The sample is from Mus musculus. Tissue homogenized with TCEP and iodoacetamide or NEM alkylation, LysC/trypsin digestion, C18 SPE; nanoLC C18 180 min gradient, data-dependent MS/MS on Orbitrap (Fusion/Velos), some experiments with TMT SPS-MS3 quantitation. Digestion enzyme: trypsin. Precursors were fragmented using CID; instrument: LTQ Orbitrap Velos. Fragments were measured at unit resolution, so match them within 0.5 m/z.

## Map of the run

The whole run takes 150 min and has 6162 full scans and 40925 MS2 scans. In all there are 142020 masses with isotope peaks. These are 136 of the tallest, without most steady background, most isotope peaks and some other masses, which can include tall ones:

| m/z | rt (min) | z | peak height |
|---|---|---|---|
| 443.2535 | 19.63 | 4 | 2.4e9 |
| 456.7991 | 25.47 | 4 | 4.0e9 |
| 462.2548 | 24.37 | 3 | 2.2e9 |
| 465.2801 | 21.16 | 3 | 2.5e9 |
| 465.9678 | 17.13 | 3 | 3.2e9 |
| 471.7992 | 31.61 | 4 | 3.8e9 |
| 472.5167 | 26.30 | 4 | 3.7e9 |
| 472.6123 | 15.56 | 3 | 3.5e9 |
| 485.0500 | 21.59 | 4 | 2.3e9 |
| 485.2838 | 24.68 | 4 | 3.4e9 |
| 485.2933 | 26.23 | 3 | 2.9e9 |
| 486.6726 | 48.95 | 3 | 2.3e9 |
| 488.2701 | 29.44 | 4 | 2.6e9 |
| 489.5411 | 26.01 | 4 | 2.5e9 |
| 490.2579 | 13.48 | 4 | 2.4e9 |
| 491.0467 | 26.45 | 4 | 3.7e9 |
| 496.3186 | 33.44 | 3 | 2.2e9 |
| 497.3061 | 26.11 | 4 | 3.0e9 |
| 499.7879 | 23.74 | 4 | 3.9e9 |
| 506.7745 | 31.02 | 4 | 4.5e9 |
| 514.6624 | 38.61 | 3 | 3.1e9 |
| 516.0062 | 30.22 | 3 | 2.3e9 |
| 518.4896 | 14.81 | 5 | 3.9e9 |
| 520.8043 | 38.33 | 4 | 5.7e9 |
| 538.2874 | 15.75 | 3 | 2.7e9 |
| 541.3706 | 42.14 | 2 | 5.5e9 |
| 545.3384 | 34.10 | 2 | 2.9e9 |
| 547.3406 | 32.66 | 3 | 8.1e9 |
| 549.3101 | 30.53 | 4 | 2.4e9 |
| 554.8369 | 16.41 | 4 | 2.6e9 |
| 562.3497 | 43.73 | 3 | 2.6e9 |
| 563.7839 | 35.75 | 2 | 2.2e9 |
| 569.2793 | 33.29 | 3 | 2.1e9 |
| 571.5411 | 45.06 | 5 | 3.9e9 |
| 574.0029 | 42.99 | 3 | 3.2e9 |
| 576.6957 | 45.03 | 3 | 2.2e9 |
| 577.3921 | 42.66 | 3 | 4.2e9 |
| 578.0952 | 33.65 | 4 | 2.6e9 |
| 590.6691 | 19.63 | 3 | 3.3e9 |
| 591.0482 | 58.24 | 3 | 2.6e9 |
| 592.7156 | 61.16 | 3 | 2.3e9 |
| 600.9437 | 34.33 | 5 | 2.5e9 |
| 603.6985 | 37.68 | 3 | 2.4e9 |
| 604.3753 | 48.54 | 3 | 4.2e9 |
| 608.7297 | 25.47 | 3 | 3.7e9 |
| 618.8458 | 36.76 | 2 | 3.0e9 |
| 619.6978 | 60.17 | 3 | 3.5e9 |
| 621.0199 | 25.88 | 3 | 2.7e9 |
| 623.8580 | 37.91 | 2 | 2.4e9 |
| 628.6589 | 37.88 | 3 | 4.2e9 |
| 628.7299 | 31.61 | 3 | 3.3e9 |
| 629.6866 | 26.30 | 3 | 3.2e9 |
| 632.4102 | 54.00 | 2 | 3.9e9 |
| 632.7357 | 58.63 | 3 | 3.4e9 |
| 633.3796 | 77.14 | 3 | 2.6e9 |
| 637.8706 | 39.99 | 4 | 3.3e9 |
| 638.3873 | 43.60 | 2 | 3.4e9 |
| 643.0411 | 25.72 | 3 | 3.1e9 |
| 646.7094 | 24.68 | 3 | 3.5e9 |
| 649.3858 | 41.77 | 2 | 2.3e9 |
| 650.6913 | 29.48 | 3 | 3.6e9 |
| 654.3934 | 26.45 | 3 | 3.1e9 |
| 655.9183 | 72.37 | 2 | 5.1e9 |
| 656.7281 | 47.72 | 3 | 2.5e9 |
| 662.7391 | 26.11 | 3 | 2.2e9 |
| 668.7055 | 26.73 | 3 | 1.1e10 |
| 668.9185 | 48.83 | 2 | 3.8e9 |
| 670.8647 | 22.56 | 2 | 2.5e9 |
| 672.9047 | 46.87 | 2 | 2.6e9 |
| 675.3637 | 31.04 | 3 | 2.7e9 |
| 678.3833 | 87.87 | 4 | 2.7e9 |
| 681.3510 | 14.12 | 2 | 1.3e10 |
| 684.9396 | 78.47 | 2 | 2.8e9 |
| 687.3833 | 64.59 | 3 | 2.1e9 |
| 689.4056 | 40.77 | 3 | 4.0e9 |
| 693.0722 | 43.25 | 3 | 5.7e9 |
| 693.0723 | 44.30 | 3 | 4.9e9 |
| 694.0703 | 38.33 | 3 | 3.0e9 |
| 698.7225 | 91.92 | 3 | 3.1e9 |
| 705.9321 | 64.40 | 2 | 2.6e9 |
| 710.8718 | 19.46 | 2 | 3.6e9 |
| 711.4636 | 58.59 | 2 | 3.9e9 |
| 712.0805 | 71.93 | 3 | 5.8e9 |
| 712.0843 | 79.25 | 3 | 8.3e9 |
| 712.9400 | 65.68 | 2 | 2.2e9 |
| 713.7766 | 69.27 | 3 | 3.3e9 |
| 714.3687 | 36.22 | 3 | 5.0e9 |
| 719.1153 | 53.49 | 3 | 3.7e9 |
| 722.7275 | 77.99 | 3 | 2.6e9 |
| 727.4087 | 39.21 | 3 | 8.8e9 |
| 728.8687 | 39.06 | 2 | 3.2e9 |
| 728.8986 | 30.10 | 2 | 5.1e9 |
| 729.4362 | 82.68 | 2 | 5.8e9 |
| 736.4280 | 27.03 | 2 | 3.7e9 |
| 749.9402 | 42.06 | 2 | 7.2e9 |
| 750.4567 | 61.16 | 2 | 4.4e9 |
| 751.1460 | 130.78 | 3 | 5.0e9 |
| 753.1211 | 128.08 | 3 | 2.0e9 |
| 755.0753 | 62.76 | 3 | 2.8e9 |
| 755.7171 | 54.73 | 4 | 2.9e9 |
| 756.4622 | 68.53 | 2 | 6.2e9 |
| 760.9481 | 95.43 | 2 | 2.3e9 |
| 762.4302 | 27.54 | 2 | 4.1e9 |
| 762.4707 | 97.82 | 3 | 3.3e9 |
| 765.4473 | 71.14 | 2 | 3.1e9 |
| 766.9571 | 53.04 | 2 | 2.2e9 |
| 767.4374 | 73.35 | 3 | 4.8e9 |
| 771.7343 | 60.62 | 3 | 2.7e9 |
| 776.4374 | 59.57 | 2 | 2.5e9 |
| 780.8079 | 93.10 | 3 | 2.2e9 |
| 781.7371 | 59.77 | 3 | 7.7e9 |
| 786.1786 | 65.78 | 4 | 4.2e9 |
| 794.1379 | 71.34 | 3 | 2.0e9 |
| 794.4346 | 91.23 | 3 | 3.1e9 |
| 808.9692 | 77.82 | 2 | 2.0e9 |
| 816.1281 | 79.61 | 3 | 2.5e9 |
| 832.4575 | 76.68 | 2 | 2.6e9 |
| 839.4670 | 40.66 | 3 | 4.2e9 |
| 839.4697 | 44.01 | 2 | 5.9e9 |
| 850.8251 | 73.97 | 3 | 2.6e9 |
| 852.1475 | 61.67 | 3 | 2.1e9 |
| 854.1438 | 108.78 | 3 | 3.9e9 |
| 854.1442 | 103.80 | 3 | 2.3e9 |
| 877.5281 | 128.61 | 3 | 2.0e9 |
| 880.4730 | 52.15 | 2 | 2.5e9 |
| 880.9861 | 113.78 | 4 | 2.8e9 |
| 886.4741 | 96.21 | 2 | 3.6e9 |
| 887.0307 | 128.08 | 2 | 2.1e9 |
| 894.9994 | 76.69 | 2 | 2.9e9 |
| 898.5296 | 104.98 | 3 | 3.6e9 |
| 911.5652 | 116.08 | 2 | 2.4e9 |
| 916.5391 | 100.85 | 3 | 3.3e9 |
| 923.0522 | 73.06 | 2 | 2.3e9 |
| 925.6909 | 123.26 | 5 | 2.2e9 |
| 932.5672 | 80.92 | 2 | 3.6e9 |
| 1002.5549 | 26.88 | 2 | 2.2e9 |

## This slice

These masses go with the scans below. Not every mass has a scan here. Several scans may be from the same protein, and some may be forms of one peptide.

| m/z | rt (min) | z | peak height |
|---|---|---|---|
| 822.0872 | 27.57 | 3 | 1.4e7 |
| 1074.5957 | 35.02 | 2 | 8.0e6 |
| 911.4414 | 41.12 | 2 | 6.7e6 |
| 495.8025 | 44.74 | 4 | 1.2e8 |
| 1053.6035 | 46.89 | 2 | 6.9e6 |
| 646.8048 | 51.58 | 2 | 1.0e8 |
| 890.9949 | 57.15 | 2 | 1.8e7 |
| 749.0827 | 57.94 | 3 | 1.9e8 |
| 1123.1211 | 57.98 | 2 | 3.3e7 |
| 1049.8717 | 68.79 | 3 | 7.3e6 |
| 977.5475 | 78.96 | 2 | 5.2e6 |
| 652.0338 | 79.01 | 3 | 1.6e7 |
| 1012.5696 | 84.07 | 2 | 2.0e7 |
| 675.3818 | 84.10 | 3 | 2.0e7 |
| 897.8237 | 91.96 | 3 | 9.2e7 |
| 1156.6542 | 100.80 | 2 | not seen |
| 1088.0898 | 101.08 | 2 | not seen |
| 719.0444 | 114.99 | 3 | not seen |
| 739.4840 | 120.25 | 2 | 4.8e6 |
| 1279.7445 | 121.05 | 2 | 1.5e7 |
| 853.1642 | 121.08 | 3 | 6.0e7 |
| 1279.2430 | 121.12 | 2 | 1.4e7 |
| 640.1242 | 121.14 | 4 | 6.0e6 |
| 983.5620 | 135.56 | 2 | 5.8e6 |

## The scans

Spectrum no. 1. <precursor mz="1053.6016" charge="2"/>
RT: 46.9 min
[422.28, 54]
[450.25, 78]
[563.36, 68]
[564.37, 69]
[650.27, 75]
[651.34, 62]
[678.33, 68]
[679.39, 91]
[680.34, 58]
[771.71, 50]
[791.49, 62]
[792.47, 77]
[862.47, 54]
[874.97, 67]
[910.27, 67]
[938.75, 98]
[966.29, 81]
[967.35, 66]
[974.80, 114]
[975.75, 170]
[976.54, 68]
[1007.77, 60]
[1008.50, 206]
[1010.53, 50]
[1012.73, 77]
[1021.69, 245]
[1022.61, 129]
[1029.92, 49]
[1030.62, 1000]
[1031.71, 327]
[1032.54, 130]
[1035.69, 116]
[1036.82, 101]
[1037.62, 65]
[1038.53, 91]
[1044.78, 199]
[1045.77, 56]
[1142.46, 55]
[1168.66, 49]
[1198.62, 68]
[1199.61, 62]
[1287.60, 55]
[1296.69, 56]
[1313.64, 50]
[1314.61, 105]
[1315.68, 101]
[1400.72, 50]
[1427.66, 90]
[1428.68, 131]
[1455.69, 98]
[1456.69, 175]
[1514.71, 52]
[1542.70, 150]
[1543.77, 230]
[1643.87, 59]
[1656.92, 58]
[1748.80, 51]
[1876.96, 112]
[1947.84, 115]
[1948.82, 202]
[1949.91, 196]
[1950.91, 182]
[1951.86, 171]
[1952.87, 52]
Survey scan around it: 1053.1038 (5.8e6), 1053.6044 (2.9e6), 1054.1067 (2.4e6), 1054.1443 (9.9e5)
Call: unknown

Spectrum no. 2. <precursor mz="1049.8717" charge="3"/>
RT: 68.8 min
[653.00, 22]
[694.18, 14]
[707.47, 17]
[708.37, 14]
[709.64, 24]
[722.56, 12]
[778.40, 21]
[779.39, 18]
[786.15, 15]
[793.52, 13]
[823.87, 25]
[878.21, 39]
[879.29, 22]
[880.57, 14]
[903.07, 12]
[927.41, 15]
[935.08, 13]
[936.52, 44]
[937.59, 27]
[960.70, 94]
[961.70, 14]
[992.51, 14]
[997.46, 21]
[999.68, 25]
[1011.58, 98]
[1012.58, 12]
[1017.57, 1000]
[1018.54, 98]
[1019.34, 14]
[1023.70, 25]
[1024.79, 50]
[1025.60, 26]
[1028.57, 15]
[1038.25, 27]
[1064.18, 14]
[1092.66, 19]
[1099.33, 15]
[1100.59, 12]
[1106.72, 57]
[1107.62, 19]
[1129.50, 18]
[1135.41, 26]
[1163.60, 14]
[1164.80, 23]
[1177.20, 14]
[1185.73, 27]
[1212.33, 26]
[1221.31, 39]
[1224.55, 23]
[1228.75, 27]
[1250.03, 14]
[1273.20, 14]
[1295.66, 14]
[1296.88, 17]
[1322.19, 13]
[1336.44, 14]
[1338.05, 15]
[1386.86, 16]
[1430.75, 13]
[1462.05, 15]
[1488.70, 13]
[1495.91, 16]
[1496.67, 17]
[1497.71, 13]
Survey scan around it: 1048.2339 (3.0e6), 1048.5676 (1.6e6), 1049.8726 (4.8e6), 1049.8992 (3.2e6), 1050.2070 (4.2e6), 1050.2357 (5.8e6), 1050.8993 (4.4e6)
Call: (tmt)-LRQWN(deam)TLYLC(nem)GTDEYGTATETK(tmt) (0.60) or (tmt)-LRQ(deam)WNTLYLC(nem)GTDEYGTATETK(tmt) (0.15) or (tmt)-LRQWNTLYLC(nem)GTDEYGTATETK(tmt) as its M+1 isotope (0.15)
From: Methionine--tRNA ligase, cytoplasmic (Mars1, Q68FL6)
Assignments, taking the likeliest candidate: y5 = 778.40; b10 2+ = 823.87; y7 = 936.52; y7 M+1 = 937.59; b13 2+ = 960.70; b6-H2O = 1011.58; b6-H2O M+1 = 1012.58; b15 2+ = 1106.72; b17 2+ = 1185.73; b18 2+ = 1221.31; y9 = 1228.75

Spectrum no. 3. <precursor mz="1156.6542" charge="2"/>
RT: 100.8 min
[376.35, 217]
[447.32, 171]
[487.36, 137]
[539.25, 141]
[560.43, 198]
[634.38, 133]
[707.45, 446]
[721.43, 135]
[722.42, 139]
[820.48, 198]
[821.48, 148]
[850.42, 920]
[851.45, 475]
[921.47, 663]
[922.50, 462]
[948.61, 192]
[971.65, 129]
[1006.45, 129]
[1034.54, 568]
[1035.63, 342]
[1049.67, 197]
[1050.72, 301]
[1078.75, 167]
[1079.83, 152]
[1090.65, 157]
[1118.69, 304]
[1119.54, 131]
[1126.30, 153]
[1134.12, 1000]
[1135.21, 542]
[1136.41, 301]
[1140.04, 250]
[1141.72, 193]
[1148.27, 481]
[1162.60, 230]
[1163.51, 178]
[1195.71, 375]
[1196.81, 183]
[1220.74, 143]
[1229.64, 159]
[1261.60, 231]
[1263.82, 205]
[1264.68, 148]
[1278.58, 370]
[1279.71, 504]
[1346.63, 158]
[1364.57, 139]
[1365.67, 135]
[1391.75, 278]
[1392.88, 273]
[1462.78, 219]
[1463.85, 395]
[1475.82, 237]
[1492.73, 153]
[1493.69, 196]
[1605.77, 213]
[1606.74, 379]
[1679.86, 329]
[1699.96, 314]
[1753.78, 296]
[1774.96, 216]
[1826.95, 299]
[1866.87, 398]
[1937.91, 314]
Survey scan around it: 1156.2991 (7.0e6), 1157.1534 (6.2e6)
Call: (tmt)-EQFSEALQTTQIFLAK(tmt) (0.99)
From: Dystonin (Dst, Q91ZU6)
Assignments: y1 = 376.35; y2 = 447.32; b2 = 487.36; y3 = 560.43; b3 = 634.38; y4 = 707.45; b4 = 721.43; y5 = 820.48; b5 = 850.42; b5 M+1 = 851.45; b6 = 921.47; b6 M+1 = 922.50; y6 = 948.61; a7 = 1006.45; b7 = 1034.54; b7 M+1 = 1035.63; y7 = 1049.67; b8 = 1162.60; b8 M+1 = 1163.51; y9 = 1278.58; b10-H2O = 1346.63; b10 = 1364.57; b10 M+1 = 1365.67; y10 = 1391.75; y10 M+1 = 1392.88; y11 = 1462.78; b11 = 1492.73; b12 = 1605.77

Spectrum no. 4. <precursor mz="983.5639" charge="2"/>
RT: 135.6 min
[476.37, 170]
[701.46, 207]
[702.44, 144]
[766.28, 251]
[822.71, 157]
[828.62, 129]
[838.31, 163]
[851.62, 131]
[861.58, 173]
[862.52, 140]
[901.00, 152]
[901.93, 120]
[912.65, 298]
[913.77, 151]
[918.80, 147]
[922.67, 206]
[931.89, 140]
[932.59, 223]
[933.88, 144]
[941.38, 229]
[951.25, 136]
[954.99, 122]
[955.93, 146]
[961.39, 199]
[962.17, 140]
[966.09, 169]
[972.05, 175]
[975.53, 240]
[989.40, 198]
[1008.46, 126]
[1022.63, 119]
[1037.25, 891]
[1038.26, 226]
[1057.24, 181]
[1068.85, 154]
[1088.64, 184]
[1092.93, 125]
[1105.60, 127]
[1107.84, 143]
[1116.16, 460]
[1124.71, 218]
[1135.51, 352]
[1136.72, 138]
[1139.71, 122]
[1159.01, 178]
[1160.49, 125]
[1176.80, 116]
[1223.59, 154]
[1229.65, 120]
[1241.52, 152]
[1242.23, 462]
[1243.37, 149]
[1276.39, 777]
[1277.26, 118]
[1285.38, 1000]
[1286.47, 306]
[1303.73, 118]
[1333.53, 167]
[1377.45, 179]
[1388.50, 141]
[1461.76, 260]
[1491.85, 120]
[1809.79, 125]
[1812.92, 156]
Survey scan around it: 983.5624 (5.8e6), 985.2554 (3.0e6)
Call: (tmt)-YIQNLQGLFALPFGR (0.60)
From: E3 ubiquitin-protein ligase TRIP12 (Trip12, G5E870), if the peptide is right
Assignments: y4 = 476.37; b5 = 861.58; a6 = 961.39; b6 = 989.40; y10 = 1105.60; b10 = 1377.45

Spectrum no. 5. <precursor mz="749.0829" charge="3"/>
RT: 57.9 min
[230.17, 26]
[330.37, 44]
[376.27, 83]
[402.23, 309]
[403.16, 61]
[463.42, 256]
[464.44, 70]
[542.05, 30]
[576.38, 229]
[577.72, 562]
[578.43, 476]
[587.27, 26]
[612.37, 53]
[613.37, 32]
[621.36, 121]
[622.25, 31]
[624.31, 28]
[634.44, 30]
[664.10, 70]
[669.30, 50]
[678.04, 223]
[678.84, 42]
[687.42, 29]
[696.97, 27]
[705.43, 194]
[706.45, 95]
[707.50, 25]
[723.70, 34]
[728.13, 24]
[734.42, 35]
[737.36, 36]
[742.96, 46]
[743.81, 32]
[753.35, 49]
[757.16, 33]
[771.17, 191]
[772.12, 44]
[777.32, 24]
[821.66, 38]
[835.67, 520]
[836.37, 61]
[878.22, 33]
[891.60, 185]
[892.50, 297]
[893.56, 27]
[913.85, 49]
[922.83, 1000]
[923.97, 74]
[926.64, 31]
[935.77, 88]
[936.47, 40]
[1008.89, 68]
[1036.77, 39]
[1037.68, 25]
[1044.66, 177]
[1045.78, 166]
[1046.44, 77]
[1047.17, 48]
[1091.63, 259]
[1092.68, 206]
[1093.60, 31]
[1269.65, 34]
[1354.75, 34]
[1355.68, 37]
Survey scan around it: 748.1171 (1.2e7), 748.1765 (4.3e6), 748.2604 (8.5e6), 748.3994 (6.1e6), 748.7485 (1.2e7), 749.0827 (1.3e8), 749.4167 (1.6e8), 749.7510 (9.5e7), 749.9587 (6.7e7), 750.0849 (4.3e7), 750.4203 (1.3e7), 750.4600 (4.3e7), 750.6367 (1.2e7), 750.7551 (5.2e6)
Call: (tmt)-GDARPAEIDSLWEISK(tmt) (0.99)
From: NADH dehydrogenase [ubiquinone] flavoprotein 1, mitochondrial (Ndufv1, Q91YT0)
Assignments: y1 = 376.27; b2 = 402.23; b2 M+1 = 403.16; y2 = 463.42; y2 M+1 = 464.44; y3 = 576.38; b9 2+ = 577.72; b10 2+ = 621.36; b11 2+ = 678.04; y4-H2O = 687.42; y4 = 705.43; y4 M+1 = 706.45; b12 2+ = 771.17; b13 2+ = 835.67; y5 = 891.60; y14 2+ = 922.83; b15 2+ = 935.77; y7 = 1091.63; y7 M+1 = 1092.68; b11 = 1354.75

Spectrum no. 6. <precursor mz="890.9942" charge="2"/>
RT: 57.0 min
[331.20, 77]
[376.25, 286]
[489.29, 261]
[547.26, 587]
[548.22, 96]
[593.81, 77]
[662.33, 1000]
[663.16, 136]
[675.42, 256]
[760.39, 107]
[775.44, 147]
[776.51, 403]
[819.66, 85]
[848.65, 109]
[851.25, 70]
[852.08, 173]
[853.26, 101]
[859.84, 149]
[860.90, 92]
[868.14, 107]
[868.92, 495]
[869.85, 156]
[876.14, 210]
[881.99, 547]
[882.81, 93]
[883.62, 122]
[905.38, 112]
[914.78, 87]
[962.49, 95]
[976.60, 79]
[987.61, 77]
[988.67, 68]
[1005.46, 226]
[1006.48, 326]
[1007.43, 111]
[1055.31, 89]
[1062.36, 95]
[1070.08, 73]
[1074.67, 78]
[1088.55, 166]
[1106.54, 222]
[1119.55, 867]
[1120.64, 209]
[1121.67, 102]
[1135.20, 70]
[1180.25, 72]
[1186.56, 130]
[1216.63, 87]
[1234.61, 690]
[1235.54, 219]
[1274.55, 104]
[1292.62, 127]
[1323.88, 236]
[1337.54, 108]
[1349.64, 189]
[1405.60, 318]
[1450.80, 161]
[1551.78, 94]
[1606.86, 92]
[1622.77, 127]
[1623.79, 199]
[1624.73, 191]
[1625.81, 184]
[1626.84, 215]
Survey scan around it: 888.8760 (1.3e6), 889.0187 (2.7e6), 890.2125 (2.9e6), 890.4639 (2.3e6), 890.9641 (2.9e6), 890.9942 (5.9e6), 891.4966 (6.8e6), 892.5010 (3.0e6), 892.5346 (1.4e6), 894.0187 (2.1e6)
Call: (tmt)-TTDDLTETWLK(tmt) (0.99)
From: Glia maturation factor gamma (Gmfg, Q9ERL7)
Assignments: b1 = 331.20; y1 = 376.25; y2 = 489.29; b3 = 547.26; b3 M+1 = 548.22; b4 = 662.33; b4 M+1 = 663.16; y3 = 675.42; b5 = 775.44; y4 = 776.51; parent-H2O 2+ = 881.99; y5 = 905.38; b7-H2O = 987.61; b7 = 1005.46; y6 = 1006.48; y6 M+1 = 1007.43; b8-H2O = 1088.55; b8 = 1106.54; y7 = 1119.55; y7 M+1 = 1120.64; y8-H2O = 1216.63; y8 = 1234.61; y8 M+1 = 1235.54; b9-H2O = 1274.55; b9 = 1292.62; y9 = 1349.64; b10 = 1405.60; y10 = 1450.80

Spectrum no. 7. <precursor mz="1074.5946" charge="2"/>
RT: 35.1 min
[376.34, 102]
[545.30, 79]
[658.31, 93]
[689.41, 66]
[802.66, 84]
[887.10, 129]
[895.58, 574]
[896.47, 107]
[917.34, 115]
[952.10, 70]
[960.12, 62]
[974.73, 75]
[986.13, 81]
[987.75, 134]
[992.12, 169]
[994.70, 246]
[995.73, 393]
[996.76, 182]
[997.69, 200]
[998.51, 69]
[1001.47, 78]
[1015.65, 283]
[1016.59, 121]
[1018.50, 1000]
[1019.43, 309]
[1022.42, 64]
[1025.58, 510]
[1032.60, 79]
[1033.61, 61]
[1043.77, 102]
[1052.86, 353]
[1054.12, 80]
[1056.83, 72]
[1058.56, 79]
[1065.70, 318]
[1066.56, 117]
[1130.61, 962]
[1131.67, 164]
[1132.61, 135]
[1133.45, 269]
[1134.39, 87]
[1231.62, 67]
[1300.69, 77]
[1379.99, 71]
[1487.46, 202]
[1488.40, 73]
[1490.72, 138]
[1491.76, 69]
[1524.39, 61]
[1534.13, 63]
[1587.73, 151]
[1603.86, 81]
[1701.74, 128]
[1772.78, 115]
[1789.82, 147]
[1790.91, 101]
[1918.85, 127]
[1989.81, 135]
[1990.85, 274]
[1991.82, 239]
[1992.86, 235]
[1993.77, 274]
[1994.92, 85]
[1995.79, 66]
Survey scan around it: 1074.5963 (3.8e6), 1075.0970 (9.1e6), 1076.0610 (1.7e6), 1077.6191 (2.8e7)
Call: (tmt)-EWLK(tmt)DTC(nem)GANAK(tmt) (0.99)
From: Barrier-to-autointegration factor (Banf1, O54962)
Assignments: y1 = 376.34; b2 = 545.30; b3 = 658.31; y5 = 689.41; y10 2+ = 802.66; y11 2+ = 895.58; y6 = 917.34; b4-H2O = 997.69; y7-NH3 = 1001.47; b4 = 1015.65; b4 M+1 = 1016.59; y7 = 1018.50; y7 M+1 = 1019.43; parent-H2O 2+ = 1065.70; b5 = 1130.61; b5 M+1 = 1131.67; y8 = 1133.45; y8 M+1 = 1134.39; b6 = 1231.62; y9 = 1490.72; y9 M+1 = 1491.76; b9 = 1587.73; y10 = 1603.86; b10 = 1701.74; b11 = 1772.78; y11 = 1789.82; y11 M+1 = 1790.91

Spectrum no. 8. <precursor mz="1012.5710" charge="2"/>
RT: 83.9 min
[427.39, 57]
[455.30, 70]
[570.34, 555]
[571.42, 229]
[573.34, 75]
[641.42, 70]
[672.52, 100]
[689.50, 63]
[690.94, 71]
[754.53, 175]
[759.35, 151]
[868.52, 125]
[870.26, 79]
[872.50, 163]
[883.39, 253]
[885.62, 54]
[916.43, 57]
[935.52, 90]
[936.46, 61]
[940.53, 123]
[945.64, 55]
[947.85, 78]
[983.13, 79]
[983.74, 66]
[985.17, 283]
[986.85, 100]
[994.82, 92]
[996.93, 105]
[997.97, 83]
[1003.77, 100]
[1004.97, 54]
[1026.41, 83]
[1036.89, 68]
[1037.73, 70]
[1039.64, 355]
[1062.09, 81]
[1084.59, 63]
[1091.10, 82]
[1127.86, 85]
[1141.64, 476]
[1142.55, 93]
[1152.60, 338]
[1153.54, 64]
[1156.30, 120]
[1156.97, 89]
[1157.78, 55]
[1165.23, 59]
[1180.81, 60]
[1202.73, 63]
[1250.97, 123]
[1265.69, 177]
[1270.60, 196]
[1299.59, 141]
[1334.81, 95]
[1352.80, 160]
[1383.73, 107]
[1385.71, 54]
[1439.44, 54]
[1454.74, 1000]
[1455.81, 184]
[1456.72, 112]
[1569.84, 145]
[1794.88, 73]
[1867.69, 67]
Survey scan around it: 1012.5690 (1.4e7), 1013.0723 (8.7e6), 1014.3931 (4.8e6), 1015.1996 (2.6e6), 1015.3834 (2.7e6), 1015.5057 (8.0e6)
Call: (tmt)-PQDALEGVILSPSLEAR (0.99)
From: ATPase family AAA domain-containing protein 3A (Atad3a, Q925I1)
Assignments: a2 = 427.39; b2 = 455.30; b3 = 570.34; b3 M+1 = 571.42; b4 = 641.42; y6 = 672.52; b5 = 754.53; y7 = 759.35; y8 = 872.50; b6 = 883.39; b7 = 940.53; parent-H2O 2+ = 1003.77; b8 = 1039.64; y10 = 1084.59; y11 = 1141.64; y11 M+1 = 1142.55; b9 = 1152.60; b9 M+1 = 1153.54; b10 = 1265.69; y12 = 1270.60; b11-H2O = 1334.81; b11 = 1352.80; y13 = 1383.73; y14 = 1454.74; y14 M+1 = 1455.81; y15 = 1569.84

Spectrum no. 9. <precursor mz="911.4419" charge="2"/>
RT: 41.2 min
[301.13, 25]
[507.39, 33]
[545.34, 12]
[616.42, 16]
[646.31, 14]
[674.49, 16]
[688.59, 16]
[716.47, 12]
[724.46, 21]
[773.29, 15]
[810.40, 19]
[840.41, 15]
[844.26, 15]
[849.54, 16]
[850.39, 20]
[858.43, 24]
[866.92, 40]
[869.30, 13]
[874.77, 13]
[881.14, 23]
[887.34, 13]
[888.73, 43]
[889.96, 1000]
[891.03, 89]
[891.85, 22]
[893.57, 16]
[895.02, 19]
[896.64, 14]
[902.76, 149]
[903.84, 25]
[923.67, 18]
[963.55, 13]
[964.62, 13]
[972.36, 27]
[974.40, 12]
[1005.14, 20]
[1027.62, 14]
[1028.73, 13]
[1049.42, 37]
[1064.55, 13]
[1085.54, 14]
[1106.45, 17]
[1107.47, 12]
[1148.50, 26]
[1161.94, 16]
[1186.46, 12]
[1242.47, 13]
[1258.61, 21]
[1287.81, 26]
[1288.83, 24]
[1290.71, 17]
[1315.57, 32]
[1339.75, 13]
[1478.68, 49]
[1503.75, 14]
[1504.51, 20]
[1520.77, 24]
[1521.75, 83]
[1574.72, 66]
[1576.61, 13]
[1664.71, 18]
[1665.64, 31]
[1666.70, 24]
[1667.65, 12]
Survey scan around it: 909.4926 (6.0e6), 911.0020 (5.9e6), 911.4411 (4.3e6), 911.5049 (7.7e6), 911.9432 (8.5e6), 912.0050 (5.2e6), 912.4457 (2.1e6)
Call: (tmt)-C(nem)SEVAQLTEGMSGR (0.90)
From: ATPase family AAA domain-containing protein 3A (Atad3a, Q925I1)
Assignments: y3-H2O = 301.13; y8 = 850.39; b6 = 972.36; y10 = 1049.42; b7 = 1085.54; y11 = 1148.50; b9 = 1315.57

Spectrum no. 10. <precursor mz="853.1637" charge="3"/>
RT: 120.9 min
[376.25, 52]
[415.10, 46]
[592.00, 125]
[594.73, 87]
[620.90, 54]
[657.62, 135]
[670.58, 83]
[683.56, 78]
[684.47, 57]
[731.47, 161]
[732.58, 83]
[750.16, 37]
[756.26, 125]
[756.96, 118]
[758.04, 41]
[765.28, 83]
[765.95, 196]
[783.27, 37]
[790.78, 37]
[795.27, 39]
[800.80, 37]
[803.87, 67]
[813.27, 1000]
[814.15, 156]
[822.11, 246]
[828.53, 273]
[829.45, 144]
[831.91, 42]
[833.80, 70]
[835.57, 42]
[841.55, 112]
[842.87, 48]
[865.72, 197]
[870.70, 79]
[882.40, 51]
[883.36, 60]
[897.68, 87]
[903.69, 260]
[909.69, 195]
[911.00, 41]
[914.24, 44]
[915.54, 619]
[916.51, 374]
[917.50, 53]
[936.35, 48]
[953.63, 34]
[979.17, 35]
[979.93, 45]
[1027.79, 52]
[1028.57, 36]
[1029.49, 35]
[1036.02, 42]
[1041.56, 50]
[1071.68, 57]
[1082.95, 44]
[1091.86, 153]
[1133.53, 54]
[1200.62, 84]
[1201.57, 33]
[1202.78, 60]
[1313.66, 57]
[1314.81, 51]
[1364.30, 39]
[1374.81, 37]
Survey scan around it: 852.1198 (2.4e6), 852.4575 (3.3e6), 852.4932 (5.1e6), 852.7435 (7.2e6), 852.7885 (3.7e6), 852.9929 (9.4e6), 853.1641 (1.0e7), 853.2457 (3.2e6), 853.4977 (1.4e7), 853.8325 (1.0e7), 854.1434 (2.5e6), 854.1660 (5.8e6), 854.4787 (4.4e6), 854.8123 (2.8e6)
Call: (tmt)-IQIFPVDSAIDTISPLNQK(tmt) (0.99)
From: Protein phosphatase 1 regulatory subunit 21 (Ppp1r21, Q3TDD9)
Assignments: y1 = 376.25; b9-H2O 2+ = 592.00; b10 2+ = 657.62; y10-H2O 2+ = 670.58; y4 or b4 = 731.47; b12 2+ = 765.28; b13-H2O 2+ = 813.27; b13 2+ = 822.11; y5 or b5 = 828.53; y14 2+ or b14 2+ = 865.72; y6 = 915.54; y6 M+1 = 916.51; b18 2+ = 1091.86; b9 = 1200.62; b9 M+1 = 1201.57; b10 = 1313.66; b10 M+1 = 1314.81

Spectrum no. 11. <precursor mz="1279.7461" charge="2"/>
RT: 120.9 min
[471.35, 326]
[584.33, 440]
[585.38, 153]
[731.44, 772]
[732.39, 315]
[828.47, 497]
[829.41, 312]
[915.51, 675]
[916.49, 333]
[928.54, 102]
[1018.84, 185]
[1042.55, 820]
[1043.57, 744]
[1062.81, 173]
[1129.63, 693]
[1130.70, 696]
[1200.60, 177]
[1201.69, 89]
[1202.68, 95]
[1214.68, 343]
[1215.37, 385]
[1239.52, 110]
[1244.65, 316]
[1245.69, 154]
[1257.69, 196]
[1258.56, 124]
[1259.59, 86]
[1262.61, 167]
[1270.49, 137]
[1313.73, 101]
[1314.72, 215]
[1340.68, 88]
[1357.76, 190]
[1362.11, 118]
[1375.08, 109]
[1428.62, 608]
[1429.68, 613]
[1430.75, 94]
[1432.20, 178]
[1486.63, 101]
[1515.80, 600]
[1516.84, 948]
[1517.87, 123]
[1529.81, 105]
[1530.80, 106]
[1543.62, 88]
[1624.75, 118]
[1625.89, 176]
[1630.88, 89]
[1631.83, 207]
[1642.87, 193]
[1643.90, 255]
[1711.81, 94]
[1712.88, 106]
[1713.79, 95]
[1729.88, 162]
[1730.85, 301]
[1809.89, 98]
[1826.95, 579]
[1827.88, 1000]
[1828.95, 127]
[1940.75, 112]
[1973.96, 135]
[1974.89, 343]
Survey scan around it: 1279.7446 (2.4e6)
Call: (tmt)-IQ(deam)IFPVDSAIDTISPLNQK(tmt) (0.80) or (tmt)-IQIFPVDSAIDTISPLN(deam)QK(tmt) (0.05)
From: Protein phosphatase 1 regulatory subunit 21 (Ppp1r21, Q3TDD9)
Assignments, taking the likeliest candidate: b3 = 585.38; y4 = 731.44; y5 = 828.47; y6 = 915.51; y6 M+1 = 916.49; b6 = 928.54; y8 = 1129.63; b8 = 1130.70; y9 = 1244.65; y9 M+1 = 1245.69; parent-H2O 2+ = 1270.49; b10 = 1314.72; y10-NH3 = 1340.68; y10 = 1357.76; y11 = 1428.62; b11 = 1429.68; b11 M+1 = 1430.75; y12 = 1515.80; b12 = 1530.80; b13-H2O = 1625.89; y13 = 1630.88; b13 = 1643.90; y14-H2O = 1711.81; y14 = 1729.88; b14 = 1730.85; b15-H2O or y15-NH3 = 1809.89; y15 = 1826.95; b15 = 1827.88; b15 M+1 = 1828.95; y16 = 1973.96

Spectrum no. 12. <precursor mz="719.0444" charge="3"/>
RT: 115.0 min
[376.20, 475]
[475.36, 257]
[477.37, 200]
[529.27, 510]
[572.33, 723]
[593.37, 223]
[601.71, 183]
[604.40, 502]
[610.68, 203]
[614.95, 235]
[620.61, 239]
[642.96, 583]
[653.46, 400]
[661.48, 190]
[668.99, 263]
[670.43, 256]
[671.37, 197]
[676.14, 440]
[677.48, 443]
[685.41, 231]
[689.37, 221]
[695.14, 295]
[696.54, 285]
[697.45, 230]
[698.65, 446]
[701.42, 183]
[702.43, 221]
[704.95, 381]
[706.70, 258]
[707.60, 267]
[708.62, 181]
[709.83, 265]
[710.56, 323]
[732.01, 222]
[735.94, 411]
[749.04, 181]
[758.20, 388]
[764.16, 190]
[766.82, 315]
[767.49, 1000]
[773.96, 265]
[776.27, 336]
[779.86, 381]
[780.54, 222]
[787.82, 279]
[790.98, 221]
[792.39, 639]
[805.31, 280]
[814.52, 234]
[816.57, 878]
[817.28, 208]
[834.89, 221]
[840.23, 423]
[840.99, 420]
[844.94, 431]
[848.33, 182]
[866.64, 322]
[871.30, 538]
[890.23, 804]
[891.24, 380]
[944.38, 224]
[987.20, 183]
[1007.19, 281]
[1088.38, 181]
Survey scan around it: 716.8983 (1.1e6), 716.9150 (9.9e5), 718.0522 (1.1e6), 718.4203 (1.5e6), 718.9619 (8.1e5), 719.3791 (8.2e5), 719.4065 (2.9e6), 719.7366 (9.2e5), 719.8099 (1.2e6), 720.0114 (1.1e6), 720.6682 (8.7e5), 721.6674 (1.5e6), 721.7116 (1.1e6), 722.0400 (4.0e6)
Call: (tmt)-MLC(nem)EILQVGELPNEGR (0.90)
From: Engulfment and cell motility protein 2 (Elmo2, Q8BHL5)
Assignments: y4 = 475.36; y5 = 572.33; b8 2+ = 642.96; y6 = 685.41; b3 = 702.43; b10 2+ = 735.94; b11 2+ = 792.39; y7 = 814.52; y8 = 871.30; b5 = 944.38

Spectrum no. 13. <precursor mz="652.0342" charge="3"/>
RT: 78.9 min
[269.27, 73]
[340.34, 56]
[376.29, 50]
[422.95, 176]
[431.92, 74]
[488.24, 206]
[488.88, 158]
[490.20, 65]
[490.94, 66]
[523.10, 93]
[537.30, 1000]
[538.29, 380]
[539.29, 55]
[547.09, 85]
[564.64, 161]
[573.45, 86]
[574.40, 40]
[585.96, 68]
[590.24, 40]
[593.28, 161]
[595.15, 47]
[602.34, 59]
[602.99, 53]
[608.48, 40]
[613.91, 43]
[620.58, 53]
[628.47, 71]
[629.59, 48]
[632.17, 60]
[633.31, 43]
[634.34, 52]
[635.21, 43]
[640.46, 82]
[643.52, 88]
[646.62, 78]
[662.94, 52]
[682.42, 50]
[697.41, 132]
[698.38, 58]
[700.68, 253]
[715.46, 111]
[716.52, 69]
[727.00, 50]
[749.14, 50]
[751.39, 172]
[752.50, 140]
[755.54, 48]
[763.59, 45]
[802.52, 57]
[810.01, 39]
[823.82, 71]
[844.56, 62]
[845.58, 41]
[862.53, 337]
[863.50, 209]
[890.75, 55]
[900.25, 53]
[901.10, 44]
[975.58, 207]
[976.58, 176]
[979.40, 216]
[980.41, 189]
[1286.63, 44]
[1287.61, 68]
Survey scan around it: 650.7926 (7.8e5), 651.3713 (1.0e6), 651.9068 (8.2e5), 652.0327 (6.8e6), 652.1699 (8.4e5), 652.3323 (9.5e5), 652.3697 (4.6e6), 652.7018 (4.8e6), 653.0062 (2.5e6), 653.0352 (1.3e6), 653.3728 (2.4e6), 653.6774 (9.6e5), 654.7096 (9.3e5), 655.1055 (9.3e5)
Call: (tmt)-ILATSFIC(nem)TLPAGHR (0.99)
From: Methionine--tRNA ligase, cytoplasmic (Mars1, Q68FL6)
Assignments: y5 2+ = 269.27; y7 2+ = 376.29; b7 2+ = 488.24; y8 2+ = 490.20; y5 = 537.30; y5 M+1 = 538.29; y9 2+ = 547.09; b8-H2O 2+ = 593.28; b8 2+ = 602.34; b4 = 628.47; b5-H2O = 697.41; b5-H2O M+1 = 698.38; b10-H2O 2+ = 700.68; b5 = 715.46; y7 = 751.39; b6-H2O = 844.56; b6-H2O M+1 = 845.58; b6 = 862.53; b6 M+1 = 863.50; b7 = 975.58; y8 = 979.40

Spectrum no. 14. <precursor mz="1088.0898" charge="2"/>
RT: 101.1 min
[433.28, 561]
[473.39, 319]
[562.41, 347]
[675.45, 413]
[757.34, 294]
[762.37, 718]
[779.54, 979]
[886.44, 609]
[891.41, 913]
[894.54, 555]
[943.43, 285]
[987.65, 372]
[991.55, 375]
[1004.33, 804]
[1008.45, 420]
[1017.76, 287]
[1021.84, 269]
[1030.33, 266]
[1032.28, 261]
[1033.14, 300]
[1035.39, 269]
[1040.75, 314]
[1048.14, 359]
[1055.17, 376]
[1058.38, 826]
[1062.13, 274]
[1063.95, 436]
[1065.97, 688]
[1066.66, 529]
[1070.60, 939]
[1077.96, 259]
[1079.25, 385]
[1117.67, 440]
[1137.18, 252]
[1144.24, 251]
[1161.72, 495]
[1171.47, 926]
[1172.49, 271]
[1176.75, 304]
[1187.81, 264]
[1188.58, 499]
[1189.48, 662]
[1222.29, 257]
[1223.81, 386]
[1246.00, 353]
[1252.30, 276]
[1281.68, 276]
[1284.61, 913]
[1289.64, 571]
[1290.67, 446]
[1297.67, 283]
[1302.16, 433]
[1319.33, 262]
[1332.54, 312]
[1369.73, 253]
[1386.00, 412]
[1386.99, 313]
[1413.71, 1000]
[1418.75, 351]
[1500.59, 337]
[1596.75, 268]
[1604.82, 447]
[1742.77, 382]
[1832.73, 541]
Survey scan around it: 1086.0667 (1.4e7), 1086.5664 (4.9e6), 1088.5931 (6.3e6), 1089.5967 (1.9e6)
Call: (tmt)-IC(nem)GEETALIESIEGK(tmt) (0.99)
From: NADH dehydrogenase [ubiquinone] flavoprotein 1, mitochondrial (Ndufv1, Q91YT0)
Assignments: y2 = 433.28; y3 = 562.41; y4 = 675.45; b4 = 757.34; y5 = 762.37; b5 = 886.44; y6 = 891.41; y7 = 1004.33; a7 = 1030.33; b7 = 1058.38; parent-H2O 2+ = 1079.25; y8 = 1117.67; b8 = 1171.47; b8 M+1 = 1172.49; y9 = 1188.58; b9 = 1284.61; y10 = 1289.64; y10 M+1 = 1290.67; b10 = 1413.71; y11 = 1418.75; b11 = 1500.59; b12-NH3 = 1596.75; y13 = 1604.82; b13 = 1742.77; y14 = 1832.73

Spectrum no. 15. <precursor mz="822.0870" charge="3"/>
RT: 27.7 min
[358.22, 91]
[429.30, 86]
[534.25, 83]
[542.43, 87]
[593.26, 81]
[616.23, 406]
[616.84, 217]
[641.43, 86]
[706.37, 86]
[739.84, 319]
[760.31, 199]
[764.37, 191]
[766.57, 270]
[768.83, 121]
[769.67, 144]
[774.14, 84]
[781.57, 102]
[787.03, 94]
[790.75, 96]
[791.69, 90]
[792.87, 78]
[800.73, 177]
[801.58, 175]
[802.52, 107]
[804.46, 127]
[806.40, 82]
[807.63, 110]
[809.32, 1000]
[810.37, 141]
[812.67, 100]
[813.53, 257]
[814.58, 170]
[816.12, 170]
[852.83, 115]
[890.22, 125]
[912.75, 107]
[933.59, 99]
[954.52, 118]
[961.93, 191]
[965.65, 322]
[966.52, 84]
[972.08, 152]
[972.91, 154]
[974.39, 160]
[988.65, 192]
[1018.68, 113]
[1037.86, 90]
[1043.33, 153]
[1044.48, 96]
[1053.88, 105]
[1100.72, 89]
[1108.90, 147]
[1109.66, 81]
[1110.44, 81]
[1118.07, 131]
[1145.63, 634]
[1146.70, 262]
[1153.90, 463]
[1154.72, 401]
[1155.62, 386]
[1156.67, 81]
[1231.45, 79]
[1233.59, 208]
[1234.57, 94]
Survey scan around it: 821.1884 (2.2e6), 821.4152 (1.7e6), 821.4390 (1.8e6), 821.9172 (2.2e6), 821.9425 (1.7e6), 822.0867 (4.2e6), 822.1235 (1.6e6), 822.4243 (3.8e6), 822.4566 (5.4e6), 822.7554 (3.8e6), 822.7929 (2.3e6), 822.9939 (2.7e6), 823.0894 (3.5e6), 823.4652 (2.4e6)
Call: (tmt)-QAIVYEGQDK(tmt)NPEMC(nem)R (0.99)
From: Isoform Short of Transcription factor COE3 (Ebf3, O08791-2) (or a close relative)
Assignments: b1 = 358.22; b2 = 429.30; y3 = 534.25; b3 = 542.43; y7 2+ = 616.23; b4 = 641.43; y5 = 760.31; y10 2+ = 766.57; b5 = 804.46; b11 2+ = 852.83; y12 2+ = 912.75; b6 = 933.59; y13 2+ = 961.93; y14 2+ = 1018.68; y15 2+ = 1053.88; b15 2+ = 1145.63; y7 = 1231.45; b9 = 1233.59; b9 M+1 = 1234.57

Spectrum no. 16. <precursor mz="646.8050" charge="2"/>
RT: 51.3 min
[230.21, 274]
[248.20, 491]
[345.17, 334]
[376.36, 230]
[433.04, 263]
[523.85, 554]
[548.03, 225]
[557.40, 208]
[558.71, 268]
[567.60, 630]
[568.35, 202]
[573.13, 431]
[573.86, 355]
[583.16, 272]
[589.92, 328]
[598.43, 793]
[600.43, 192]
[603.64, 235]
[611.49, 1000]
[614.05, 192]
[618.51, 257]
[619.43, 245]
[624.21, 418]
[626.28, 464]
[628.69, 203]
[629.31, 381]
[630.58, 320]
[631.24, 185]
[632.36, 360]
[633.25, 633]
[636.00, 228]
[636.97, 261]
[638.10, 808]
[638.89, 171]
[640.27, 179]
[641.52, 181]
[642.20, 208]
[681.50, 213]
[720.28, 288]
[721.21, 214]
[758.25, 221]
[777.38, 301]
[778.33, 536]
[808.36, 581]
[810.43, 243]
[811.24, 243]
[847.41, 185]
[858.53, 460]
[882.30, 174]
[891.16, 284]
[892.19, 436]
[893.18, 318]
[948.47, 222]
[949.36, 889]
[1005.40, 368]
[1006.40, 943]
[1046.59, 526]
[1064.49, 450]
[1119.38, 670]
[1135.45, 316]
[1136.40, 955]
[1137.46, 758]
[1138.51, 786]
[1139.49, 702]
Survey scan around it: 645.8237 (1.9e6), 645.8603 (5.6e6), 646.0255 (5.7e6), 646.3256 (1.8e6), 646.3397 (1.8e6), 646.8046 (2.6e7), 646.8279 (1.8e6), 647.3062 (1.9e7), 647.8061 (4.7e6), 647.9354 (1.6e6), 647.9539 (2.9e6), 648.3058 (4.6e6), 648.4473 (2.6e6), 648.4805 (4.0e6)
Call: (tmt)-DC(nem)FGC(nem)LR (0.90)
From: Barrier-to-autointegration factor (Banf1, O54962)
Assignments: b1 = 345.17; y4 or b2 = 573.13; parent-H2O 2+ = 638.10; b3 or y5 = 720.28; b4 = 777.38; y6 = 948.47; b5 = 1005.40

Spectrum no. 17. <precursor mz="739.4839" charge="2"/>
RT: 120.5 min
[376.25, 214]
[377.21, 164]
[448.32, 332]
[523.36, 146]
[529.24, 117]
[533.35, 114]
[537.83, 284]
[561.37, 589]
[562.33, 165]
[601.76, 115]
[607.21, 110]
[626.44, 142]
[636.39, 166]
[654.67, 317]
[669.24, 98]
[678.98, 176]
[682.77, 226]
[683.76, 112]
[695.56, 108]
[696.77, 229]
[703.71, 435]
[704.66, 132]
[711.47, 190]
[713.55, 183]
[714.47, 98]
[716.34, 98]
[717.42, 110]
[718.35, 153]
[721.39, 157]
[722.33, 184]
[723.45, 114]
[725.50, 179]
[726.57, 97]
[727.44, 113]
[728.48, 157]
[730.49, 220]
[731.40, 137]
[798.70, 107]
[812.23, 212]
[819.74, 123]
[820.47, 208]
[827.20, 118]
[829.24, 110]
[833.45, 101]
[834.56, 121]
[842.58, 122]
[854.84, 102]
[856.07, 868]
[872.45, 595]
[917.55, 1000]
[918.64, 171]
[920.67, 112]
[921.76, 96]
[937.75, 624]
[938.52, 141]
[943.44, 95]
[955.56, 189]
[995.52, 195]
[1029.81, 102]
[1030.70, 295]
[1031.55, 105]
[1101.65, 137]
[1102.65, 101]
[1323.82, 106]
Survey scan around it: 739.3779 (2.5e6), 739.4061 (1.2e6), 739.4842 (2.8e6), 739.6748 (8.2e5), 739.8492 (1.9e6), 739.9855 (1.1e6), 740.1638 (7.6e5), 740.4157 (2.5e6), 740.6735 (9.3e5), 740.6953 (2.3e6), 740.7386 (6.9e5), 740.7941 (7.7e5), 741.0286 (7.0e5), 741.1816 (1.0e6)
Call: (tmt)-FALPALLFK(tmt) (0.99)
From: Lysosomal cholesterol signaling protein (Gpr155, A2AWR3)
Assignments: y1 = 376.25; b1 = 377.21; b2 = 448.32; y2 = 523.36; a3 = 533.35; b3 = 561.37; b3 M+1 = 562.33; y3 = 636.39; b5-H2O = 711.47; parent-H2O 2+ = 730.49; y5 = 820.47; b6 = 842.58; y6 = 917.55; y6 M+1 = 918.64; b7 = 955.56; y7 = 1030.70; y7 M+1 = 1031.55; y8 = 1101.65

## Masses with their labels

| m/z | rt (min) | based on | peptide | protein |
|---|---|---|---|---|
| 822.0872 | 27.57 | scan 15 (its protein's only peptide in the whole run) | (tmt)-QAIVYEGQDK(tmt)NPEMC(nem)R | Ebf3 (or a close relative) (rests on one peptide) |
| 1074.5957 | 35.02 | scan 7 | (tmt)-EWLK(tmt)DTC(nem)GANAK(tmt) | Banf1 |
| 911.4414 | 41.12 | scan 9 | (tmt)-C(nem)SEVAQLTEGMSGR | Atad3a |
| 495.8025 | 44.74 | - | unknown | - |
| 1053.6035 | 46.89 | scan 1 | unknown | - |
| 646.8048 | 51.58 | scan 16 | (tmt)-DC(nem)FGC(nem)LR | Banf1 |
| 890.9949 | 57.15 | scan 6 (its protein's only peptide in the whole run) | (tmt)-TTDDLTETWLK(tmt) | Gmfg (rests on one peptide) |
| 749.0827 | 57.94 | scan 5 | (tmt)-GDARPAEIDSLWEISK(tmt) | Ndufv1 |
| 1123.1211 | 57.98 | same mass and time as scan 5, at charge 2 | (tmt)-GDARPAEIDSLWEISK(tmt) | Ndufv1 |
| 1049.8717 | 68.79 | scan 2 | (tmt)-LRQWN(deam)TLYLC(nem)GTDEYGTATETK(tmt) (uncertain) | Mars1 |
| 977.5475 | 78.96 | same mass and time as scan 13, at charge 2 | (tmt)-ILATSFIC(nem)TLPAGHR | Mars1 |
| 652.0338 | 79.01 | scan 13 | (tmt)-ILATSFIC(nem)TLPAGHR | Mars1 |
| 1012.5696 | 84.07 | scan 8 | (tmt)-PQDALEGVILSPSLEAR | Atad3a |
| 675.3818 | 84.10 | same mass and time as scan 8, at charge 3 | (tmt)-PQDALEGVILSPSLEAR | Atad3a |
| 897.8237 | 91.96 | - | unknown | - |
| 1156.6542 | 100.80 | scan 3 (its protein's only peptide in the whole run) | (tmt)-EQFSEALQTTQIFLAK(tmt) | Dst (rests on one peptide) |
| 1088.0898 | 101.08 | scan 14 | (tmt)-IC(nem)GEETALIESIEGK(tmt) | Ndufv1 |
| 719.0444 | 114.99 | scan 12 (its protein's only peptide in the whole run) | (tmt)-MLC(nem)EILQVGELPNEGR | Elmo2 (rests on one peptide) |
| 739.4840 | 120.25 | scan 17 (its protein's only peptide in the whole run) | (tmt)-FALPALLFK(tmt) | Gpr155 (rests on one peptide) |
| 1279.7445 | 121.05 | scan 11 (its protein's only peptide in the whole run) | (tmt)-IQ(deam)IFPVDSAIDTISPLNQK(tmt) (uncertain) | Ppp1r21 (rests on one peptide) |
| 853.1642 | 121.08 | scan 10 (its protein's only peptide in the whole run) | (tmt)-IQIFPVDSAIDTISPLNQK(tmt) | Ppp1r21 (rests on one peptide) |
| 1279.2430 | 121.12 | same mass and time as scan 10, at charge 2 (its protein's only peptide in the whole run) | (tmt)-IQIFPVDSAIDTISPLNQK(tmt) | Ppp1r21 (rests on one peptide) |
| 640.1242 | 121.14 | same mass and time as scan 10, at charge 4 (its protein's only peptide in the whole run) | (tmt)-IQIFPVDSAIDTISPLNQK(tmt) | Ppp1r21 (rests on one peptide) |
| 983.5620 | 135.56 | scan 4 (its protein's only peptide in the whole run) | (tmt)-YIQNLQGLFALPFGR (uncertain) | Trip12, if the peptide is right (rests on one peptide) |

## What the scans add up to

- Scans 2 and 13: 2 peptides of Methionine--tRNA ligase, cytoplasmic (Mars1, Q68FL6). These scans cover residues 302-323 and 782-796 of its 902 residues.
- Scans 5 and 14: 2 peptides of NADH dehydrogenase [ubiquinone] flavoprotein 1, mitochondrial (Ndufv1, Q91YT0). These scans cover residues 205-219 and 402-417 of its 464 residues.
- Scans 7 and 16: 2 peptides of Barrier-to-autointegration factor (Banf1, O54962). These scans cover residues 61-72 and 76-82 of its 89 residues.
- Scans 8 and 9: 2 peptides of ATPase family AAA domain-containing protein 3A (Atad3a, Q925I1). These scans cover residues 310-326 and 514-527 of its 591 residues.